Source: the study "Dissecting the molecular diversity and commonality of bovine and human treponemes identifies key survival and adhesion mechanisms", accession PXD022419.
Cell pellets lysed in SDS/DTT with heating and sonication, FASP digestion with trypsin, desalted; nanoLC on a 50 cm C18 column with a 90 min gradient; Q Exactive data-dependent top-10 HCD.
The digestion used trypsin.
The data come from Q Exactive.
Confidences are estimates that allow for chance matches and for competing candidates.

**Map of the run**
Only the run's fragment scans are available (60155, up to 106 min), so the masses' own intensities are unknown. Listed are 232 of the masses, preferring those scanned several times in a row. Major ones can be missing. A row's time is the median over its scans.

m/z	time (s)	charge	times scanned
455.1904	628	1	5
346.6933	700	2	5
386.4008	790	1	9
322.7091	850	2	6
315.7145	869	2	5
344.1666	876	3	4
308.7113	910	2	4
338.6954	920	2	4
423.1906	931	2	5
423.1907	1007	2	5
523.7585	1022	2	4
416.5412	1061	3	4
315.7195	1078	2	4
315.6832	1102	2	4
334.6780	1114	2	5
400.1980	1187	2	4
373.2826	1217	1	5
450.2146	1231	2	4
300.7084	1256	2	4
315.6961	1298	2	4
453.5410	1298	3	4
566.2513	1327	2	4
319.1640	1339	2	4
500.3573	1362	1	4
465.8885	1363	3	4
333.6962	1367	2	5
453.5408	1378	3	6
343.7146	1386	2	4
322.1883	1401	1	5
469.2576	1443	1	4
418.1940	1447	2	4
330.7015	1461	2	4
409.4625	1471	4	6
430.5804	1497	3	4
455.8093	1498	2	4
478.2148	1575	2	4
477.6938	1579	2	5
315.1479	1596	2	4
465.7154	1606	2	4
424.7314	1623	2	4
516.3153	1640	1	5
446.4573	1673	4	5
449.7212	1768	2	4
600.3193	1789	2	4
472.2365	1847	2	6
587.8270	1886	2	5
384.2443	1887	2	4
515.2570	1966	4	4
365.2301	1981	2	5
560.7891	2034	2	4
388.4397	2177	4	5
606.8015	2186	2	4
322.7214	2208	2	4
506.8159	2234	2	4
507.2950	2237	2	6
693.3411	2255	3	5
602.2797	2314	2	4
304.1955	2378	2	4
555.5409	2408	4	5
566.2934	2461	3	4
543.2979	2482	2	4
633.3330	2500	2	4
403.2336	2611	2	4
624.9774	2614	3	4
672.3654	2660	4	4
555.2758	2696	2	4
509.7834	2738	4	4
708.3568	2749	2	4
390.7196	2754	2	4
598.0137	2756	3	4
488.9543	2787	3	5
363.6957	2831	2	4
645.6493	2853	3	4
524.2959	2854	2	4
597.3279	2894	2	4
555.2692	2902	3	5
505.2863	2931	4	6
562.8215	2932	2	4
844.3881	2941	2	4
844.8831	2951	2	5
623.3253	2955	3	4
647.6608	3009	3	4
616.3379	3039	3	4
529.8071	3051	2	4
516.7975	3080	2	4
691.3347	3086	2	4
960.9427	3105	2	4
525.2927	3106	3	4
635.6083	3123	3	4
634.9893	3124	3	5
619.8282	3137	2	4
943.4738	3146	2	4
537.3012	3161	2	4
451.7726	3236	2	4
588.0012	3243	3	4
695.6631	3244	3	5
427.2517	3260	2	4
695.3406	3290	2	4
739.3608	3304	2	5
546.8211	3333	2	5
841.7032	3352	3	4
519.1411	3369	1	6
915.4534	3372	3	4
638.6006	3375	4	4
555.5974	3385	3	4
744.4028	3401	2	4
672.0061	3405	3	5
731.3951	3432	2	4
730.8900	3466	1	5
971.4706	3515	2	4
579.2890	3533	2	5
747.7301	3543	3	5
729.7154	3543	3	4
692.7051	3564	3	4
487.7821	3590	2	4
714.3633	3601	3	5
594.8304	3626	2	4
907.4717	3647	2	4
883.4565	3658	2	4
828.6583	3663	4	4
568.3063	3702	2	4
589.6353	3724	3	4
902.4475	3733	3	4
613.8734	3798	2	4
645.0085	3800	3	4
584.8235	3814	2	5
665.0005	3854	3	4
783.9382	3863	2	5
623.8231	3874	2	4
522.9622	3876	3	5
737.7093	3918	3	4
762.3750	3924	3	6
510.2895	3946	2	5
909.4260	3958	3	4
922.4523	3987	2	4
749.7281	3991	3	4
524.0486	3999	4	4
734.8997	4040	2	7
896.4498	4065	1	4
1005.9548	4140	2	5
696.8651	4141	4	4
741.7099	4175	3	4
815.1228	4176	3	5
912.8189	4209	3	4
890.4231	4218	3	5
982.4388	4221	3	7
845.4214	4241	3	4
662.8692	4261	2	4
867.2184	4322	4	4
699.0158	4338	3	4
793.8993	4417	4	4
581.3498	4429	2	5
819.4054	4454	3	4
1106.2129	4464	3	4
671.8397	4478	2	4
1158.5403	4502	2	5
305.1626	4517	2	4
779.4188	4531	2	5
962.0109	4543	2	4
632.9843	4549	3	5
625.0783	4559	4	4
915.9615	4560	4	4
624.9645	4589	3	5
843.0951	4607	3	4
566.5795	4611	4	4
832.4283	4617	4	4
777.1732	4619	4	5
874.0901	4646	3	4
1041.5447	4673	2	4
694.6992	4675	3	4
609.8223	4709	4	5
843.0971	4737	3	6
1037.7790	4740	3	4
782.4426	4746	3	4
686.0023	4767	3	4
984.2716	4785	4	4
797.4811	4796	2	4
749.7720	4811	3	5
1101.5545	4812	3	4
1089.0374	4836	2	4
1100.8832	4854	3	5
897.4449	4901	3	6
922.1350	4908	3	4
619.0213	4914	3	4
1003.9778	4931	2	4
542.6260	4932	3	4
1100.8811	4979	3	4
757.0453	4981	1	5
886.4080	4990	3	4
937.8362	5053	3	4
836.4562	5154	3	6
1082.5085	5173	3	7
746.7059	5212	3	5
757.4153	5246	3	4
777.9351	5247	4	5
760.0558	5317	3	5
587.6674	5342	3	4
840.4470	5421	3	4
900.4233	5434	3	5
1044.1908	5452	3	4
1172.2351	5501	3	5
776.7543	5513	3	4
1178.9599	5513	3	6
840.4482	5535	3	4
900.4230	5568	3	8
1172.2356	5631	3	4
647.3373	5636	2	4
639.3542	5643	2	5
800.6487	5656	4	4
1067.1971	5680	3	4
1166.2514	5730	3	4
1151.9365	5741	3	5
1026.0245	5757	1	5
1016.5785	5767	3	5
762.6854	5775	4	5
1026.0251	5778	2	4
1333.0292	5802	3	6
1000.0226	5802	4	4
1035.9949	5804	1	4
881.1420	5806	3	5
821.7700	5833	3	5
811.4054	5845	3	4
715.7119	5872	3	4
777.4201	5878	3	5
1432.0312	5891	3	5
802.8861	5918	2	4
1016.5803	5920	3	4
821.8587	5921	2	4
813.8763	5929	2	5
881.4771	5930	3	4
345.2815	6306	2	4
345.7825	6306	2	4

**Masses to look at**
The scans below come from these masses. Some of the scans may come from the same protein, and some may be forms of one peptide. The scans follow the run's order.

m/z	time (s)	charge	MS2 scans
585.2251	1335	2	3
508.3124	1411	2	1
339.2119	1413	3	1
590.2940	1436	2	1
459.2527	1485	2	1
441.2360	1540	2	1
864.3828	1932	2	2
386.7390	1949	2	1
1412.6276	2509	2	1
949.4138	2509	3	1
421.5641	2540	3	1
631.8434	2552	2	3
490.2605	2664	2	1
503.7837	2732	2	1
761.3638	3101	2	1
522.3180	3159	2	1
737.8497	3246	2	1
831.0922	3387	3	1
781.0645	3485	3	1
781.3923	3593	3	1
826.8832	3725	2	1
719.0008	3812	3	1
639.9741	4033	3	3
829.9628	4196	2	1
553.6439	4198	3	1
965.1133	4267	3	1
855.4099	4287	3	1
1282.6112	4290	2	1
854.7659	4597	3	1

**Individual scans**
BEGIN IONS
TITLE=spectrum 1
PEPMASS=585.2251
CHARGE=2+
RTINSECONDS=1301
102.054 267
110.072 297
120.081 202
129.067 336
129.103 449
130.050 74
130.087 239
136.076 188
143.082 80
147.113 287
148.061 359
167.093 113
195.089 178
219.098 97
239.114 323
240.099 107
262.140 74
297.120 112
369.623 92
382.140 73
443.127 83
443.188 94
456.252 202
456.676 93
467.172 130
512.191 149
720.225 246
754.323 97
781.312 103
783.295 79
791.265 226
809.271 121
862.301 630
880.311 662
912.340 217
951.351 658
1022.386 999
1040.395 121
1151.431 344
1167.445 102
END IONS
Fragment assignments:
mz,ion
148.061,y1
219.098,y2
912.340,y10
1040.395,y11
809.271,b8
880.311,b9
951.351,b10
1022.386,b11
130.050,y1-H2O
240.099,b2-H2O
297.120,b3-H2O
720.225,b7-H2O
791.265,b8-H2O
862.301,b9-H2O
102.054,a1
143.082,internal AA
Peptide: EQGGQAEAAAAE + a calcium ion in place of two protons (+37.947 Da) (site open), 0.90

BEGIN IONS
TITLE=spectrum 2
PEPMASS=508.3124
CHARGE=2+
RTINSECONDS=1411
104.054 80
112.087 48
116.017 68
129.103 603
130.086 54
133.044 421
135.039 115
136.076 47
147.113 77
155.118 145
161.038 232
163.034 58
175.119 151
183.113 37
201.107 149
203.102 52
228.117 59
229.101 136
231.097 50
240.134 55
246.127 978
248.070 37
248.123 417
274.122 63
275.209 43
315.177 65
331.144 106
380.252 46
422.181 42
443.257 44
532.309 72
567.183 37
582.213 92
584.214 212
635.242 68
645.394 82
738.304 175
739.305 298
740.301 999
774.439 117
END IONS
Fragment assignments:
mz,ion
147.113,y1
532.309,y6
645.394,y7
774.439,y8
129.103,y1-H2O
130.086,y1-NH3
443.257,y5-H2O
Peptide: LKEIAGSGIK, 0.90

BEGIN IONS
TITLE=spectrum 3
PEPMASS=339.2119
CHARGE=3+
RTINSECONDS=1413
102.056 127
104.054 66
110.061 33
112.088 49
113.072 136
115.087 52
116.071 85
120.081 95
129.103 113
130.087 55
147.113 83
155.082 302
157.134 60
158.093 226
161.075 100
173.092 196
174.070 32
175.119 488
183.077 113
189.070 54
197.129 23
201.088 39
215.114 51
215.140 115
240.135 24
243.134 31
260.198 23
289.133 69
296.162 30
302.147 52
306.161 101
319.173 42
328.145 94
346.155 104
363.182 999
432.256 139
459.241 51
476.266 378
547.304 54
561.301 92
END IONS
Fragment assignments:
mz,ion
147.113,y1
260.198,y2
129.103,y1-H2O
130.087,y1-NH3
102.056,imm E
Peptide: LKEIAGSGIK, 0.60

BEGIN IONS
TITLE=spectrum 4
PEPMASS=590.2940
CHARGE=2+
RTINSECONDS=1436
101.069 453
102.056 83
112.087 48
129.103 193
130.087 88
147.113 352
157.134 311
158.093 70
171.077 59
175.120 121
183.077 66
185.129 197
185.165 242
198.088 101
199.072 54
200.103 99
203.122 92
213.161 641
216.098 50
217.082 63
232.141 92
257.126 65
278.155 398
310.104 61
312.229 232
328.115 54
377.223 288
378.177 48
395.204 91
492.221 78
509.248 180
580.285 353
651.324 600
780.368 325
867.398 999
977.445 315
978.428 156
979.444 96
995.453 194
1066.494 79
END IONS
Fragment assignments:
mz,ion
175.120,y1
232.141,y2
395.204,y3
509.248,y4
580.285,y5
651.324,y6
780.368,y7
867.398,y8
995.453,y9
1066.494,y10
185.129,b2
158.093,y1-NH3
378.177,y3-NH3
492.221,y4-NH3
977.445,y9-H2O
978.428,y9-NH3
157.134,a2
198.088,internal QS-H2O
199.072,internal SE-H2O
200.103,internal AQ
216.098,internal QS
217.082,internal SE
257.126,internal AAN
102.056,imm E
112.087,imm R-NH3
Peptide: LAQSEAANYGR, 0.99

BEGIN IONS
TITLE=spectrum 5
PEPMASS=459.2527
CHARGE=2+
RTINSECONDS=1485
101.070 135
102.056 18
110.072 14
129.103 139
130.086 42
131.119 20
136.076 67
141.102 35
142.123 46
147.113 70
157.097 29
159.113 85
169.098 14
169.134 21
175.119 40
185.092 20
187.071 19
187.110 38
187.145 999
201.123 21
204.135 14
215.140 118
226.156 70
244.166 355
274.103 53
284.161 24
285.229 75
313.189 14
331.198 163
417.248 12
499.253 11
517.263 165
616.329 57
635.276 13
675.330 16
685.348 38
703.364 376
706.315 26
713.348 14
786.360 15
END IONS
Fragment assignments:
mz,ion
147.113,y1
244.166,y2
331.198,y3
517.263,y5
616.329,y6
703.364,y7
215.140,b2
129.103,y1-H2O
130.086,y1-NH3
226.156,y2-H2O
313.189,y3-H2O
499.253,y5-H2O
685.348,y7-H2O
284.161,b3-H2O
187.145,a2
157.097,internal VG
159.113,internal SV-CO
169.098,internal SV-H2O
185.092,internal SP
187.071,internal GE
187.110,internal SV
201.123,internal LS
274.103,internal GES
102.056,imm E
Peptide: TLSVGESPK, 0.99

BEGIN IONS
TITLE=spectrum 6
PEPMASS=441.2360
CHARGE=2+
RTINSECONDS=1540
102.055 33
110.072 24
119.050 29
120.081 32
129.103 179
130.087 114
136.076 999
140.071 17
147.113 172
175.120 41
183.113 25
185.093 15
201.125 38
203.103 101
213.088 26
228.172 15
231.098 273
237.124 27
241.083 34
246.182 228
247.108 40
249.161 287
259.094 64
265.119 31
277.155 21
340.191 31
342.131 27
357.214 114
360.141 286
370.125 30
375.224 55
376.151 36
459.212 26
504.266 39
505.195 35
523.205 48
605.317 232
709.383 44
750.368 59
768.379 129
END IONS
Fragment assignments:
mz,ion
147.113,y1
246.182,y2
375.224,y3
504.266,y4
605.317,y5
768.379,y6
277.155,b2
129.103,y1-H2O
130.087,y1-NH3
228.172,y2-H2O
357.214,y3-H2O
750.368,y6-H2O
249.161,a2
203.103,internal TE-CO
213.088,internal TE-H2O
231.098,internal TE
237.124,internal YT-CO
241.083,internal EE-H2O
247.108,internal YT-H2O
259.094,internal EE
265.119,internal YT
342.131,internal TEE-H2O
360.141,internal TEE
459.212,internal TEEV
523.205,internal YTEE
102.055,imm E
136.076,imm Y
Peptide: LYTEEVK, 0.99

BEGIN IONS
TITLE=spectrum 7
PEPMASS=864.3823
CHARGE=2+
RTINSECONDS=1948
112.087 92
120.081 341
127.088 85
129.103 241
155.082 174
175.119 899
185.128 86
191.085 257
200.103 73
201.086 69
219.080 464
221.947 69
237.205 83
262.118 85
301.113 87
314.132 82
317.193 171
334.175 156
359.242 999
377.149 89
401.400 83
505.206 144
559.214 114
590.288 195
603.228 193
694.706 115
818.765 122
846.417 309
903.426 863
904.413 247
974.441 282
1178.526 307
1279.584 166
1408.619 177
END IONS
Fragment assignments:
mz,ion
175.119,y1
317.193,y3
590.288,y6
903.426,y9
974.441,y10
1178.526,y12
1279.584,y13
1408.619,y14
219.080,b2
155.082,b2-CH4SO
191.085,a2
201.086,internal EA
314.132,internal PSE
112.087,imm R-NH3
120.081,imm F
Peptide: M(+15.99)ATETGFAPSEGSEAAR, 0.99

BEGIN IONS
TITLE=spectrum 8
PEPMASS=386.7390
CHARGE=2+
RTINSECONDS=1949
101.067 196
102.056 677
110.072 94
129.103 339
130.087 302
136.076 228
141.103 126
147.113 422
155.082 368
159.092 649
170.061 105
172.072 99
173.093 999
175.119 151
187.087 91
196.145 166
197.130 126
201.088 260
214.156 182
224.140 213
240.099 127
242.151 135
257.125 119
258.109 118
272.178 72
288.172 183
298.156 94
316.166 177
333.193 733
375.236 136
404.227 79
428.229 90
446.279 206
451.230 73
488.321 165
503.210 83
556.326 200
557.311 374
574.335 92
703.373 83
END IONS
Fragment assignments:
mz,ion
175.119,y1
375.236,y3
488.321,y4
172.072,b2
Peptide: NGLITVR, 0.90

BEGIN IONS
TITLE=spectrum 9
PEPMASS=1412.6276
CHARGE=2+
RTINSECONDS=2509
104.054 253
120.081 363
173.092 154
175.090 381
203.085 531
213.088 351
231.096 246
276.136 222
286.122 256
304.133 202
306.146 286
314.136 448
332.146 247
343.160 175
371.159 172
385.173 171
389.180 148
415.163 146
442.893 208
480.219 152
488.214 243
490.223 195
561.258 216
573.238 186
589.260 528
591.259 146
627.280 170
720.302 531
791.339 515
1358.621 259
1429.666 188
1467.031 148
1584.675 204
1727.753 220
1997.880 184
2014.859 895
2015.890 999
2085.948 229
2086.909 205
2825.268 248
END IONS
Fragment assignments:
mz,ion
1358.621,y14
1429.666,y15
2015.890,y21
2086.909,y22
203.085,b2
304.133,b3
343.160,y4-H2O
1997.880,y21-H2O
286.122,b3-H2O
415.163,b4-H2O
573.238,b6-H2O
720.302,b7-H2O
791.339,b8-H2O
175.090,a2
276.136,a3
173.092,internal AT
213.088,internal TE-H2O
231.096,internal TE
306.146,internal TGF
314.136,internal PSE
332.146,internal TET
371.159,internal PSEG
385.173,internal APSE
104.054,imm M
120.081,imm F
Peptide: MATETGFAPSEGSEAAREQGGQAEAAAAE, 0.90

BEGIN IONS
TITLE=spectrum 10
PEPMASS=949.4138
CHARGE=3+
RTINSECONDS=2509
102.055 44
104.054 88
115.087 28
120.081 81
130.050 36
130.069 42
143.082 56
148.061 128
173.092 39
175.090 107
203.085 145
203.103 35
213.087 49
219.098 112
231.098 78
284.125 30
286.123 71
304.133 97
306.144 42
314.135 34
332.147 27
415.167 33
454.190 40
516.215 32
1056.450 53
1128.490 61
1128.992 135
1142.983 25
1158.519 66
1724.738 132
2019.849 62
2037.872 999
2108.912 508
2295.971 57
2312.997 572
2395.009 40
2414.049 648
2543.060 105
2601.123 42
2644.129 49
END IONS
Fragment assignments:
mz,ion
148.061,y1
219.098,y2
1724.738,y18
2037.872,y21
2108.912,y22
1128.490,y23^2+
2312.997,y24
2414.049,y25
2644.129,y27
203.085,b2
304.133,b3
130.050,y1-H2O
2019.849,y21-H2O
2295.971,y24-NH3
286.123,b3-H2O
415.167,b4-H2O
516.215,b5-H2O
175.090,a2
115.087,internal AA-CO
143.082,internal AA
173.092,internal AT
203.103,internal TE-CO
213.087,internal TE-H2O
231.098,internal TE
306.144,internal TGF
314.135,internal PSE
332.147,internal TET
102.055,imm E
104.054,imm M
120.081,imm F
1128.992,y23^2+ iso1
Peptide: MATETGFAPSEGSEAAREQGGQAEAAAAE + a sodium ion in place of a proton (+21.982 Da) (site open), 0.40

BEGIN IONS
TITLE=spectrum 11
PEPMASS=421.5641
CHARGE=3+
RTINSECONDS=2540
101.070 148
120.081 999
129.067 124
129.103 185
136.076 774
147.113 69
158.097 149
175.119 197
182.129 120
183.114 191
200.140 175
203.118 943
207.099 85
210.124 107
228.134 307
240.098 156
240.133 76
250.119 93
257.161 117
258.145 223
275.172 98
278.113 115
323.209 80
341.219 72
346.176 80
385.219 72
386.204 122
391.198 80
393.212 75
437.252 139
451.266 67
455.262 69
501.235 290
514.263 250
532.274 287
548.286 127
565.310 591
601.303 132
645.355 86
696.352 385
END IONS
Fragment assignments:
mz,ion
147.113,y1
275.172,y2
532.274,y4
645.355,y5
228.134,b2
341.219,b3
455.262,b4
129.103,y1-H2O
257.161,y2-H2O
258.145,y2-NH3
385.219,y3-H2O
386.204,y3-NH3
514.263,y4-H2O
210.124,b2-H2O
323.209,b3-H2O
437.252,b4-H2O
601.303,b5-NH3
101.070,a1
200.140,a2
391.198,internal LNY
136.076,imm Y
Peptide: QVLNYLEQQK, 0.99

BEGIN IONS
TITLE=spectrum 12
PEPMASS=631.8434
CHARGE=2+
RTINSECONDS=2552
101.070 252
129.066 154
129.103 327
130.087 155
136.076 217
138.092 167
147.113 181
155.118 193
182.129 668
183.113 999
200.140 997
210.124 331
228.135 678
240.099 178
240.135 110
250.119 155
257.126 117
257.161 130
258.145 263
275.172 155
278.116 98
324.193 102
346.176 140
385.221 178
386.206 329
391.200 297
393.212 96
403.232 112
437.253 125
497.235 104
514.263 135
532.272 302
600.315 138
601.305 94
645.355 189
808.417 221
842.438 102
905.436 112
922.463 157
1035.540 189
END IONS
The same neutral mass as scan 11, at another charge and at about the same time. The peaks in common include that scan's b2, y1, y2, y4 and y5.
Fragment assignments:
mz,ion
147.113,y1
275.172,y2
403.232,y3
532.272,y4
645.355,y5
808.417,y6
922.463,y7
1035.540,y8
228.135,b2
129.103,y1-H2O
130.087,y1-NH3
257.161,y2-H2O
258.145,y2-NH3
385.221,y3-H2O
386.206,y3-NH3
514.263,y4-H2O
905.436,y7-NH3
210.124,b2-H2O
324.193,b3-NH3
437.253,b4-H2O
600.315,b5-H2O
601.305,b5-NH3
842.438,b7-H2O
101.070,a1
200.140,a2
250.119,internal NY-CO
257.126,internal QQ
278.116,internal NY
391.200,internal LNY
136.076,imm Y
Peptide: QVLNYLEQQK, 0.99

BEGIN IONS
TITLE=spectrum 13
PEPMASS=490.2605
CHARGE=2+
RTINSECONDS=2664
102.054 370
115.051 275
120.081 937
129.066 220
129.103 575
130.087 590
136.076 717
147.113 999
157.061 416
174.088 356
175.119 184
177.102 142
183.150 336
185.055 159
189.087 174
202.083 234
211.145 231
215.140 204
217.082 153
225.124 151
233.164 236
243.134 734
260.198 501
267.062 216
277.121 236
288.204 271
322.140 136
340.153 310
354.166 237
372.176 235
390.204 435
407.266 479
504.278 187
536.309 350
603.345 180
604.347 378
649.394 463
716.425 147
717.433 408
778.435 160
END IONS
Fragment assignments:
mz,ion
147.113,y1
260.198,y2
407.266,y3
536.309,y4
649.394,y5
778.435,y6
202.083,b2
129.103,y1-H2O
130.087,y1-NH3
185.055,b2-NH3
174.088,a2
354.166,internal ELE-H2O
372.176,internal ELE
390.204,internal LEF
102.054,imm E
120.081,imm F
Peptide: NSELEFIK, 0.99

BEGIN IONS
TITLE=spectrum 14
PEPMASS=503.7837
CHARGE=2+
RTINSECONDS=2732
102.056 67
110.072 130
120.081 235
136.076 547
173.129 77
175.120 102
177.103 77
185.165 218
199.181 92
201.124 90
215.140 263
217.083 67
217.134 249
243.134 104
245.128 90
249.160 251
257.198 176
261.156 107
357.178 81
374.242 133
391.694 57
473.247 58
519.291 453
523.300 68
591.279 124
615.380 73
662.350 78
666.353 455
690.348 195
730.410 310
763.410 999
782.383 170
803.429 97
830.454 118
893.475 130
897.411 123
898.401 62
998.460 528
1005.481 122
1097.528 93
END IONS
Fragment assignments:
mz,ion
261.156,y3
374.242,y4
615.380,y6
730.410,y7
893.475,y8
803.429,b7
249.160,a2
357.178,internal DIQ
136.076,imm Y
Peptide: LYDIQLGGK, 0.99
Probable second peptide in the scan: KFADEVIIVTDDGSYGRK, 4+, precursor 504.01. Ions: y4 523.300, b5 591.279, b6 690.348, y7 782.383, y8 897.411, y9 998.460, y10 1097.528

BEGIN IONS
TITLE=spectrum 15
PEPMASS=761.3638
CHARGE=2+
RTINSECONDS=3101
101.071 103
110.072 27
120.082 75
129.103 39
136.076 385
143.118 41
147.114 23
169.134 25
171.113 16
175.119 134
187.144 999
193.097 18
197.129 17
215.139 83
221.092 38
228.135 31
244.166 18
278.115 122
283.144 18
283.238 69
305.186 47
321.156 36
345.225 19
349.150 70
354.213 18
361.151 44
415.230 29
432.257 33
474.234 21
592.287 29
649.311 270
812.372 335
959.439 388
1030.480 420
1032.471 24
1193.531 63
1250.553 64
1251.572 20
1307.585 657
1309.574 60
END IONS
Fragment assignments:
mz,ion
432.257,y4
592.287,y5
649.311,y6
812.372,y7
959.439,y8
1030.480,y9
1193.531,y10
1250.553,y11
1307.585,y12
215.139,b2
415.230,y4-NH3
197.129,b2-H2O
474.234,b5-H2O
187.144,a2
244.166,a3
143.118,internal IG-CO
171.113,internal IG
193.097,internal GY-CO
221.092,internal GY
228.135,internal IGG
278.115,internal GGY
101.071,imm Q
120.082,imm F
136.076,imm Y
Peptide: TIGGYAFYGC(+57.02)TQAI, 0.90

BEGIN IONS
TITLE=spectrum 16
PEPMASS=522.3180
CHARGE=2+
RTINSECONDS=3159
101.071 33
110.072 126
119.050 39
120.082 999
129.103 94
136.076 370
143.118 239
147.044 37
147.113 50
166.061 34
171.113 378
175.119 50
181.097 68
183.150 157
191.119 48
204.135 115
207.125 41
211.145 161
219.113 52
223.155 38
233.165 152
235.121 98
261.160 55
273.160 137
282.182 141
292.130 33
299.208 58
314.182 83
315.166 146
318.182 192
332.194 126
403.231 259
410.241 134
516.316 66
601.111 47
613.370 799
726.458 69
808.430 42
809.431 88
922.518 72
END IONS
Fragment assignments:
mz,ion
147.113,y1
204.135,y2
332.194,y3
403.231,y4
516.316,y5
613.370,y6
726.458,y7
171.113,b2
318.182,b3
129.103,y1-H2O
314.182,y3-H2O
315.166,y3-NH3
143.118,a2
183.150,internal LP-CO
191.119,internal AF-CO
211.145,internal LP
219.113,internal AF
233.165,internal FL-CO
261.160,internal FL
282.182,internal PLA
410.241,internal PLAQ
101.071,imm Q
120.082,imm F
Peptide: VAFLPLAQGK, 0.99

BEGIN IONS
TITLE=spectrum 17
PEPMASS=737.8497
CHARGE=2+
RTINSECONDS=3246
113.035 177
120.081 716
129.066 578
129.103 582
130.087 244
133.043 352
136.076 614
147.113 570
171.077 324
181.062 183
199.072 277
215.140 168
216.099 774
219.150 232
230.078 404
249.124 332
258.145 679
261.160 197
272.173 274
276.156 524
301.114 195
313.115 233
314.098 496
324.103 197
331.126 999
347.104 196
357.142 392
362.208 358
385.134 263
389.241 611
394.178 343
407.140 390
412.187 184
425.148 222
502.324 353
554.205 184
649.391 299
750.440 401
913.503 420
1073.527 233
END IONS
Fragment assignments:
mz,ion
147.113,y1
276.156,y2
389.241,y3
502.324,y4
649.391,y5
750.440,y6
913.503,y7
1073.527,y8
216.099,b2
331.126,b3
129.103,y1-H2O
130.087,y1-NH3
258.145,y2-H2O
199.072,b2-NH3
313.115,b3-H2O
314.098,b3-NH3
385.134,b4-NH3
230.078,internal ND
249.124,internal TF
261.160,internal FL
301.114,internal NDA
324.103,internal C(+57.02)Y
347.104,internal DAC(+57.02)
362.208,internal TFL
394.178,internal YTF-H2O
407.140,internal C(+57.02)YT-H2O
412.187,internal YTF
425.148,internal C(+57.02)YT
120.081,imm F
133.043,imm C(cam)
136.076,imm Y
Peptide: TNDAC(+57.02)YTFLIEK, 0.99

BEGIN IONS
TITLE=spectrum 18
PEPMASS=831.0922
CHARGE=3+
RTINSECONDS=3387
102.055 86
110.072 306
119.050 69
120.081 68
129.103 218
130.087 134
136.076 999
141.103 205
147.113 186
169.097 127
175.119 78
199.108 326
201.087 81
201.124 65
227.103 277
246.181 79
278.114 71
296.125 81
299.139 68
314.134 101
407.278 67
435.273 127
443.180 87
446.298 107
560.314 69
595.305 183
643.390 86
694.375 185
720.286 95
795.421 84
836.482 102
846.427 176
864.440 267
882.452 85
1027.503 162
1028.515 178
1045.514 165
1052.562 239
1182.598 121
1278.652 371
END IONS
Fragment assignments:
mz,ion
147.113,y1
246.181,y2
446.298,y4
836.482,y7
1052.562,y9
1278.652,y11
435.273,b4
595.305,b5
694.375,b6
795.421,b7
882.452,b8
1045.514,b9
129.103,y1-H2O
130.087,y1-NH3
864.440,b8-H2O
1027.503,b9-H2O
407.278,a4
141.103,internal PA-CO
169.097,internal PA
199.108,internal PE-CO
201.124,internal VT
227.103,internal PE
278.114,internal YN
296.125,internal PES-H2O
314.134,internal PES
443.180,internal PESE
720.286,internal PESEYN
102.055,imm E
110.072,imm H
136.076,imm Y
1028.515,b9-H2O iso1
Peptide: ALLHC(+57.02)VTSYPAPESEYNLSLVK, 0.99

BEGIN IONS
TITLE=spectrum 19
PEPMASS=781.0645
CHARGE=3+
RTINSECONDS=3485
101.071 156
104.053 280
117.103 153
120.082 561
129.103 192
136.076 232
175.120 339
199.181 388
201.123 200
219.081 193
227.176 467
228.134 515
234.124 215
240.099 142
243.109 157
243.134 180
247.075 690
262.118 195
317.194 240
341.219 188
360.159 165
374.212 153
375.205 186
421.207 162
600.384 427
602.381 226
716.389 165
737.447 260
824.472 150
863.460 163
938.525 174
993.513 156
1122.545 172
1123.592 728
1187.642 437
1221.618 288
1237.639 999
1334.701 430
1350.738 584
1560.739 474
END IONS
Fragment assignments:
mz,ion
175.120,y1
317.194,y3
600.384,y6
737.447,y7
824.472,y8
938.525,y9
1123.592,y11
1237.639,y12
1350.738,y13
247.075,b2
360.159,b3
219.081,a2
199.181,internal II-CO
227.176,internal II
228.134,internal IN
234.124,internal NF-CO
243.109,internal QN
243.134,internal LE
262.118,internal NF
341.219,internal IIN
375.205,internal NFI
101.071,imm Q
104.053,imm M
120.082,imm F
Peptide: MDLEQNFIINGQNSHGLIAAR, 0.99

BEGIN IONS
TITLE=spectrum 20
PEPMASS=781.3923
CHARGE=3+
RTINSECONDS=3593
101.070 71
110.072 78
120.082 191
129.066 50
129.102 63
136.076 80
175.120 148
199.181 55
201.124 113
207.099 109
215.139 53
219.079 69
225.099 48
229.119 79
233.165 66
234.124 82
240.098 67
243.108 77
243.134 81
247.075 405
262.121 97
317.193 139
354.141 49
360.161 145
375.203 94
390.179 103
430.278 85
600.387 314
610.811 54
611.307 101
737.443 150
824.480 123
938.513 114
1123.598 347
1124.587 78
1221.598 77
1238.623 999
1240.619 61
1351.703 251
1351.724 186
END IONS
Compared with scan 19, this peptide measures about 0.98 Da heavier. The peaks in common include that scan's b3, y1, y3, y6, y7, y8, y9 and y11. Shifted by that mass: scan 19's y12 to 1238.623, y13 to 1351.703.
Fragment assignments:
mz,ion
175.120,y1
317.193,y3
430.278,y4
600.387,y6
737.443,y7
824.480,y8
938.513,y9
1123.598,y11
1238.623,y12
1351.703,y13
247.075,b2
360.161,b3
1221.598,y12-NH3
610.811,y12-H2O^2+
611.307,y12-NH3^2+
219.079,a2
201.124,internal DL-CO
215.139,internal LE-CO
225.099,internal SH
229.119,internal DL
234.124,internal NF-CO
243.108,internal QN
243.134,internal LE
262.121,internal NF
375.203,internal NFI
390.179,internal QNF
101.070,imm Q
110.072,imm H
120.082,imm F
Peptide: MDLEQNFIIN(+0.98)GQNSHGLIAAR, 0.95

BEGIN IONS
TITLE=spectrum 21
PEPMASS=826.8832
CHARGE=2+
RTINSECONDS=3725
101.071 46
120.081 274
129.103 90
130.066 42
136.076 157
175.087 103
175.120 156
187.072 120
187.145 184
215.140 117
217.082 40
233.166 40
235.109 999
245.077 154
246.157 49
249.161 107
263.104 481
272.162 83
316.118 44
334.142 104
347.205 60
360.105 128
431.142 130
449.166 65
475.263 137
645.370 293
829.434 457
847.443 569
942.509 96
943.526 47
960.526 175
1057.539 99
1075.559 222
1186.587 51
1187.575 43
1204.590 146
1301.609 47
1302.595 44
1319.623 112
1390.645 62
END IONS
Fragment assignments:
mz,ion
175.120,y1
246.157,y2
347.205,y3
475.263,y4
645.370,y6
847.443,y7
960.526,y8
1075.559,y9
1204.590,y10
1319.623,y11
1390.645,y12
263.104,b2
334.142,b3
449.166,b4
829.434,y7-H2O
942.509,y8-H2O
1057.539,y9-H2O
1186.587,y10-H2O
1187.575,y10-NH3
1301.609,y11-H2O
1302.595,y11-NH3
235.109,a2
187.072,internal AD
217.082,internal DE-CO
245.077,internal DE
360.105,internal DED
431.142,internal ADED
101.071,imm Q
120.081,imm F
Peptide: DFADEDIW(+15.99)GIQTAR, 0.90

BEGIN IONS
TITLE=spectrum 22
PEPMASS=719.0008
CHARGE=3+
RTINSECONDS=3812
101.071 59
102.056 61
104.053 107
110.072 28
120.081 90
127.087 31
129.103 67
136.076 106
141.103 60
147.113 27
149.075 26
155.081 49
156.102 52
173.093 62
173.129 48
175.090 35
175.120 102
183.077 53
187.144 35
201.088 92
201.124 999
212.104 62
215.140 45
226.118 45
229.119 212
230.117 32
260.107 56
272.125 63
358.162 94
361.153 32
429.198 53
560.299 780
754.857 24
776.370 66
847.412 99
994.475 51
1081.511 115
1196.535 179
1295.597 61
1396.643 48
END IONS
Fragment assignments:
mz,ion
175.120,y1
560.299,y4
776.370,y6
847.412,y7
994.475,y8
1081.511,y9
1196.535,y10
1295.597,y11
1396.643,y12
229.119,b2
358.162,b3
429.198,b4
201.124,a2
155.081,internal AT-H2O
173.093,internal AT
183.077,internal EA-H2O
201.088,internal EA
260.107,internal MQ
272.125,internal EAA
361.153,internal MQT
101.071,imm Q
102.056,imm E
104.053,imm M
120.081,imm F
Peptide: DIEAAMQTVDSFATDPC(+57.02)KR, 0.99

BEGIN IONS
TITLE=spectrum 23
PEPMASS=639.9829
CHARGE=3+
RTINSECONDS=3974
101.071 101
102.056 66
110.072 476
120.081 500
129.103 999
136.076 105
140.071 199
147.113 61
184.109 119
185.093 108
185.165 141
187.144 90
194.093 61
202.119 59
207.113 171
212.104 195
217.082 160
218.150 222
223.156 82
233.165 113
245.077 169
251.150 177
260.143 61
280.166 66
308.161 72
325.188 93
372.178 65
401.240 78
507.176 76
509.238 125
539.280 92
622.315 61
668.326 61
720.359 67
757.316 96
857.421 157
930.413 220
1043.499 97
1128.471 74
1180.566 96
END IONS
Fragment assignments:
mz,ion
218.150,y2
720.359,y6
857.421,y7
212.104,b2-H2O
325.188,b3-H2O
539.280,b5-H2O
668.326,b6-H2O
930.413,b8-H2O
1043.499,b9-H2O
1180.566,b10-H2O
101.071,a1
202.119,a2
217.082,internal DE-CO
223.156,internal IH-CO
245.077,internal DE
251.150,internal IH
260.143,internal MK
372.178,internal LEE
507.176,internal DEFD
509.238,internal HLEE
102.056,imm E
110.072,imm H
120.081,imm F
Peptide: QTLVDEFDIHLEEMKA, 0.60

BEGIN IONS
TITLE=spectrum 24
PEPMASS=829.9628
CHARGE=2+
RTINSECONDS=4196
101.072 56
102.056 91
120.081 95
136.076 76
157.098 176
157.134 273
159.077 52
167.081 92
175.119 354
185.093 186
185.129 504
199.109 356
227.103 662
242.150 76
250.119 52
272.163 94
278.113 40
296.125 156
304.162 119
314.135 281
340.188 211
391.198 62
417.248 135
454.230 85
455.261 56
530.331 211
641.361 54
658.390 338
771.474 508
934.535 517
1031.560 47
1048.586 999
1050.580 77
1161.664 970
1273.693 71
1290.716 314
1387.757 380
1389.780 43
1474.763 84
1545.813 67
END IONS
Fragment assignments:
mz,ion
175.119,y1
304.162,y2
417.248,y3
530.331,y4
658.390,y5
771.474,y6
934.535,y7
1048.586,y8
1161.664,y9
1290.716,y10
1387.757,y11
1545.813,y13
185.129,b2
272.163,b3
641.361,y5-NH3
1031.560,y8-NH3
1273.693,y10-NH3
157.134,a2
157.098,internal SP-CO
159.077,internal AS
167.081,internal SP-H2O
185.093,internal SP
199.109,internal PE-CO
227.103,internal PE
242.150,internal LQ
250.119,internal NY-CO
278.113,internal NY
296.125,internal SPE-H2O
314.135,internal SPE
340.188,internal PEL
391.198,internal LNY
454.230,internal PELN
101.072,imm Q
102.056,imm E
136.076,imm Y
Peptide: IASPELNYLQLLER, 0.99

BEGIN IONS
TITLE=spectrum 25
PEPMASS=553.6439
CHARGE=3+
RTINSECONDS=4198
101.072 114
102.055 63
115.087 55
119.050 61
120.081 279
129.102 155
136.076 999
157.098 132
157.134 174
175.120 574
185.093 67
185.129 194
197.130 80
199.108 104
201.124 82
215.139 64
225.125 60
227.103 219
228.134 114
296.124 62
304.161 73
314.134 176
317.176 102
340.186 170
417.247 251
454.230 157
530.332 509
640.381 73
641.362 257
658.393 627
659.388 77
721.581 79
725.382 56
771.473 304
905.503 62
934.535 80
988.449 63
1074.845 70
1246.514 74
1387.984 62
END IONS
The same neutral mass as scan 24, in a different charge state and at about the same time. The peaks in common include scan 24's b2, y1, y2, y3, y4, y5, y6 and y7.
Fragment assignments:
mz,ion
175.120,y1
304.161,y2
417.247,y3
530.332,y4
658.393,y5
771.473,y6
934.535,y7
185.129,b2
725.382,b7
640.381,y5-H2O
641.362,y5-NH3
157.134,a2
157.098,internal SP-CO
185.093,internal SP
199.108,internal PE-CO
227.103,internal PE
228.134,internal LN
296.124,internal SPE-H2O
314.134,internal SPE
340.186,internal PEL
454.230,internal PELN
101.072,imm Q
102.055,imm E
136.076,imm Y
Peptide: IASPELNYLQLLER, 0.99

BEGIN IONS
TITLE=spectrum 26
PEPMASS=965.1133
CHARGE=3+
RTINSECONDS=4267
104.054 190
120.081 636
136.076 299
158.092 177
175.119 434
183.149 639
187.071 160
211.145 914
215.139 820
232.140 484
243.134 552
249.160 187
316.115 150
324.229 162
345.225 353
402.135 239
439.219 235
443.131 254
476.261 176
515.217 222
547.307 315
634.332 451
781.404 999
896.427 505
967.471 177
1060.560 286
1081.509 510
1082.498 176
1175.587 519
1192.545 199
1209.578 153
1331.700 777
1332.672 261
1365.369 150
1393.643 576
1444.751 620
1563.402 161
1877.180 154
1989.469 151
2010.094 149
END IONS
Fragment assignments:
mz,ion
175.119,y1
232.140,y2
345.225,y3
476.261,y4
547.307,y5
634.332,y6
781.404,y7
896.427,y8
967.471,y9
1081.509,y10
1209.578,y11
1393.643,y13
243.134,b2
158.092,y1-NH3
1192.545,y11-NH3
439.219,b4-H2O
215.139,a2
187.071,internal DA
316.115,internal ADE
104.054,imm M
120.081,imm F
Peptide: ELVDAMNLAADENNPSQNADFSAMLGR, 0.99

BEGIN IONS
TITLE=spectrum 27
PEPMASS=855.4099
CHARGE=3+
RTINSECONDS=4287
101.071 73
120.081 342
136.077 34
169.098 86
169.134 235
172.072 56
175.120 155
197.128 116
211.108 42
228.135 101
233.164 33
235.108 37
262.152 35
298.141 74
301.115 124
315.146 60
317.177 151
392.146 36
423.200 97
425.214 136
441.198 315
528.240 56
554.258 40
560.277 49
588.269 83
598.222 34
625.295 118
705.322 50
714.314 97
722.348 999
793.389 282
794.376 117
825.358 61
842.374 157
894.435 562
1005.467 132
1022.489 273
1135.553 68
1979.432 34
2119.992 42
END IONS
Fragment assignments:
mz,ion
175.120,y1
262.152,y2
425.214,y3
554.258,y4
625.295,y5
722.348,y6
793.389,y7
894.435,y8
1022.489,y9
228.135,b2
528.240,b5
714.314,b6
842.374,b7
705.322,y6-NH3
1005.467,y9-NH3
211.108,b2-NH3
825.358,b7-NH3
169.098,internal AP
169.134,internal PV-CO
172.072,internal NG
197.128,internal PV
298.141,internal PAE
301.115,internal NGE
315.146,internal WQ
392.146,internal EDF
441.198,internal PVED
588.269,internal PVEDF
101.071,imm Q
120.081,imm F
136.077,imm Y
Peptide: VQNGEWQPVEDFLQTAPAEYSR, 0.99

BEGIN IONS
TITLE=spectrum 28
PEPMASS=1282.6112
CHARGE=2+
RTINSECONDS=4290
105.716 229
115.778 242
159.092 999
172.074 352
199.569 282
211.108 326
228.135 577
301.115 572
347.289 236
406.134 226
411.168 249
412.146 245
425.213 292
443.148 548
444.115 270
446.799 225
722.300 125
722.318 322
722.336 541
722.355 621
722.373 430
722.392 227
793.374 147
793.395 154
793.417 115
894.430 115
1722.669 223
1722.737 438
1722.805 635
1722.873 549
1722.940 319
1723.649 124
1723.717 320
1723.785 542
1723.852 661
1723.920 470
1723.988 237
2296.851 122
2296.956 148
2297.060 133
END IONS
Same neutral mass as scan 27, in a different charge state and at about the same time. Recurring here: that scan's b2, y3, y6, y7 and y8.
Fragment assignments:
mz,ion
425.213,y3
722.355,y6
793.374,y7
894.430,y8
1722.805,y15
228.135,b2
211.108,b2-NH3
301.115,internal NGE
159.092,imm W
Peptide: VQNGEWQPVEDFLQTAPAEYSR, 0.90

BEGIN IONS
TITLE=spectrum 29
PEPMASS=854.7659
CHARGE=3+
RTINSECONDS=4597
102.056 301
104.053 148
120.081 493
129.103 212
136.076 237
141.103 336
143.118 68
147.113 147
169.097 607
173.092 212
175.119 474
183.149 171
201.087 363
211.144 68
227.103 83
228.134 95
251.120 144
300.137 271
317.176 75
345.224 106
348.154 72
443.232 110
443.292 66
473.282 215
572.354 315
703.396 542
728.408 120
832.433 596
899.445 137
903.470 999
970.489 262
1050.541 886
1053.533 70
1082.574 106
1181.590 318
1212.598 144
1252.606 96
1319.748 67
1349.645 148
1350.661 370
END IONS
Fragment assignments:
mz,ion
175.119,y1
345.224,y3
473.282,y4
572.354,y5
703.396,y6
832.433,y7
903.470,y8
1050.541,y9
1181.590,y10
1252.606,y11
1349.645,y12
201.087,b2
899.445,b9
970.489,b10
1212.598,b12
443.232,y8-H2O^2+
173.092,a2
141.103,internal PA-CO
169.097,internal PA
227.103,internal EP
228.134,internal VQ
300.137,internal PAM
348.154,internal FAE
102.056,imm E
104.053,imm M
120.081,imm F
Peptide: AEGGLDDKIALEPAMFAEMVQAVR at M+1, 0.99

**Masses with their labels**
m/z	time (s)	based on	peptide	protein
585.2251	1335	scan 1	EQGGQAEAAAAE with a calcium ion in place of two protons (+37.947 Da); the site is not settled	flaA
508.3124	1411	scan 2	LKEIAGSGIK	SAF domain protein (A0A0B7H211)
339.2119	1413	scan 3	LKEIAGSGIK (uncertain)	SAF domain protein (A0A0B7H211), if the peptide is right
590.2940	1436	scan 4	LAQSEAANYGR	SAF domain protein (A0A0B7H211)
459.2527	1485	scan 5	TLSVGESPK	SAF domain protein (A0A0B7H211)
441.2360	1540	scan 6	LYTEEVK	SufB/sufD domain protein (A0A0B7GXW3)
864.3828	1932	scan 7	M(+15.99)ATETGFAPSEGSEAAR	flaA
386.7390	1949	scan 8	NGLITVR	SufB/sufD domain protein (A0A0B7GXW3)
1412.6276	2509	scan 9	MATETGFAPSEGSEAAREQGGQAEAAAAE	flaA
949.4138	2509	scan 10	MATETGFAPSEGSEAAREQGGQAEAAAAE with a sodium ion in place of a proton (+21.982 Da) (unlocalised) (only a guess)	flaA, if the peptide is right
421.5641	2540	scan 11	QVLNYLEQQK	flaA
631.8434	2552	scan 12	QVLNYLEQQK	flaA
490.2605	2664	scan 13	NSELEFIK	SufB/sufD domain protein (A0A0B7GXW3)
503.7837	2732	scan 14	LYDIQLGGK	SufB/sufD domain protein (A0A0B7GXW3)
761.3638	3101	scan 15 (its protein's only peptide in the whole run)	TIGGYAFYGC(+57.02)TQAI	Leucine-rich repeat domain-containing protein (A0AAE6ISS1) (rests on one peptide)
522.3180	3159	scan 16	VAFLPLAQGK	Flagellar biosynthetic protein FliO (A0A0B7H2Y1)
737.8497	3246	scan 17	TNDAC(+57.02)YTFLIEK	SAF domain protein (A0A0B7H211)
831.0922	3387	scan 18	ALLHC(+57.02)VTSYPAPESEYNLSLVK	SAF domain protein (A0A0B7H211)
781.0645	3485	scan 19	MDLEQNFIINGQNSHGLIAAR	SufB/sufD domain protein (A0A0B7GXW3)
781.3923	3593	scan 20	MDLEQNFIIN(+0.98)GQNSHGLIAAR	SufB/sufD domain protein (A0A0B7GXW3)
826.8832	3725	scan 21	DFADEDIW(+15.99)GIQTAR	flaA
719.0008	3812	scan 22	DIEAAMQTVDSFATDPC(+57.02)KR	SAF domain protein (A0A0B7H211)
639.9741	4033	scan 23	QTLVDEFDIHLEEMKA (uncertain)	SufB/sufD domain protein (A0A0B7GXW3), if the peptide is right
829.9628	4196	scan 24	IASPELNYLQLLER	SAF domain protein (A0A0B7H211)
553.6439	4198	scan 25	IASPELNYLQLLER	SAF domain protein (A0A0B7H211)
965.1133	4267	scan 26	ELVDAMNLAADENNPSQNADFSAMLGR	Flagellar biosynthetic protein FliO (A0A0B7H2Y1)
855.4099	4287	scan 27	VQNGEWQPVEDFLQTAPAEYSR	SufB/sufD domain protein (A0A0B7GXW3)
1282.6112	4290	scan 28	VQNGEWQPVEDFLQTAPAEYSR	SufB/sufD domain protein (A0A0B7GXW3)
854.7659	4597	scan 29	AEGGLDDKIALEPAMFAEMVQAVR at M+1	SAF domain protein (A0A0B7H211)

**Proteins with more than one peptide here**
- Scans 1, 7, 9, 11, 12 and 21: 5 peptides of Flagellar filament outer layer protein (flaA, A0A0B7GZY3, Treponema phagedenis). These scans cover residues 293-306 and 322-360 of its 360 residues. Scan 10 may belong here too.
- Scans 2, 4, 5, 17, 18, 22, 24, 25 and 29: 8 peptides of SAF domain protein (FUT82_11785, A0A0B7H211, Treponema phagedenis). These scans cover residues 155-168, 187-227, 270-293, 299-310, 317-326, 328-338 and 368-376 of its 409 residues. Scan 3 may belong here too.
- Scans 6, 8, 13, 14, 19, 20, 27 and 28: 6 peptides of SufB/sufD domain protein (TPHV1_210043, A0A0B7GXW3, Treponema phagedenis). These scans cover residues 29-50, 69-75, 141-147, 151-158, 184-192 and 223-243 of its 364 residues. Scan 23 may belong here too.
- Scans 16 and 26: 2 peptides of Flagellar biosynthetic protein FliO (FUT82_15840, A0A0B7H2Y1, Treponema phagedenis). These scans cover residues 115-124 and 155-181 of its 224 residues.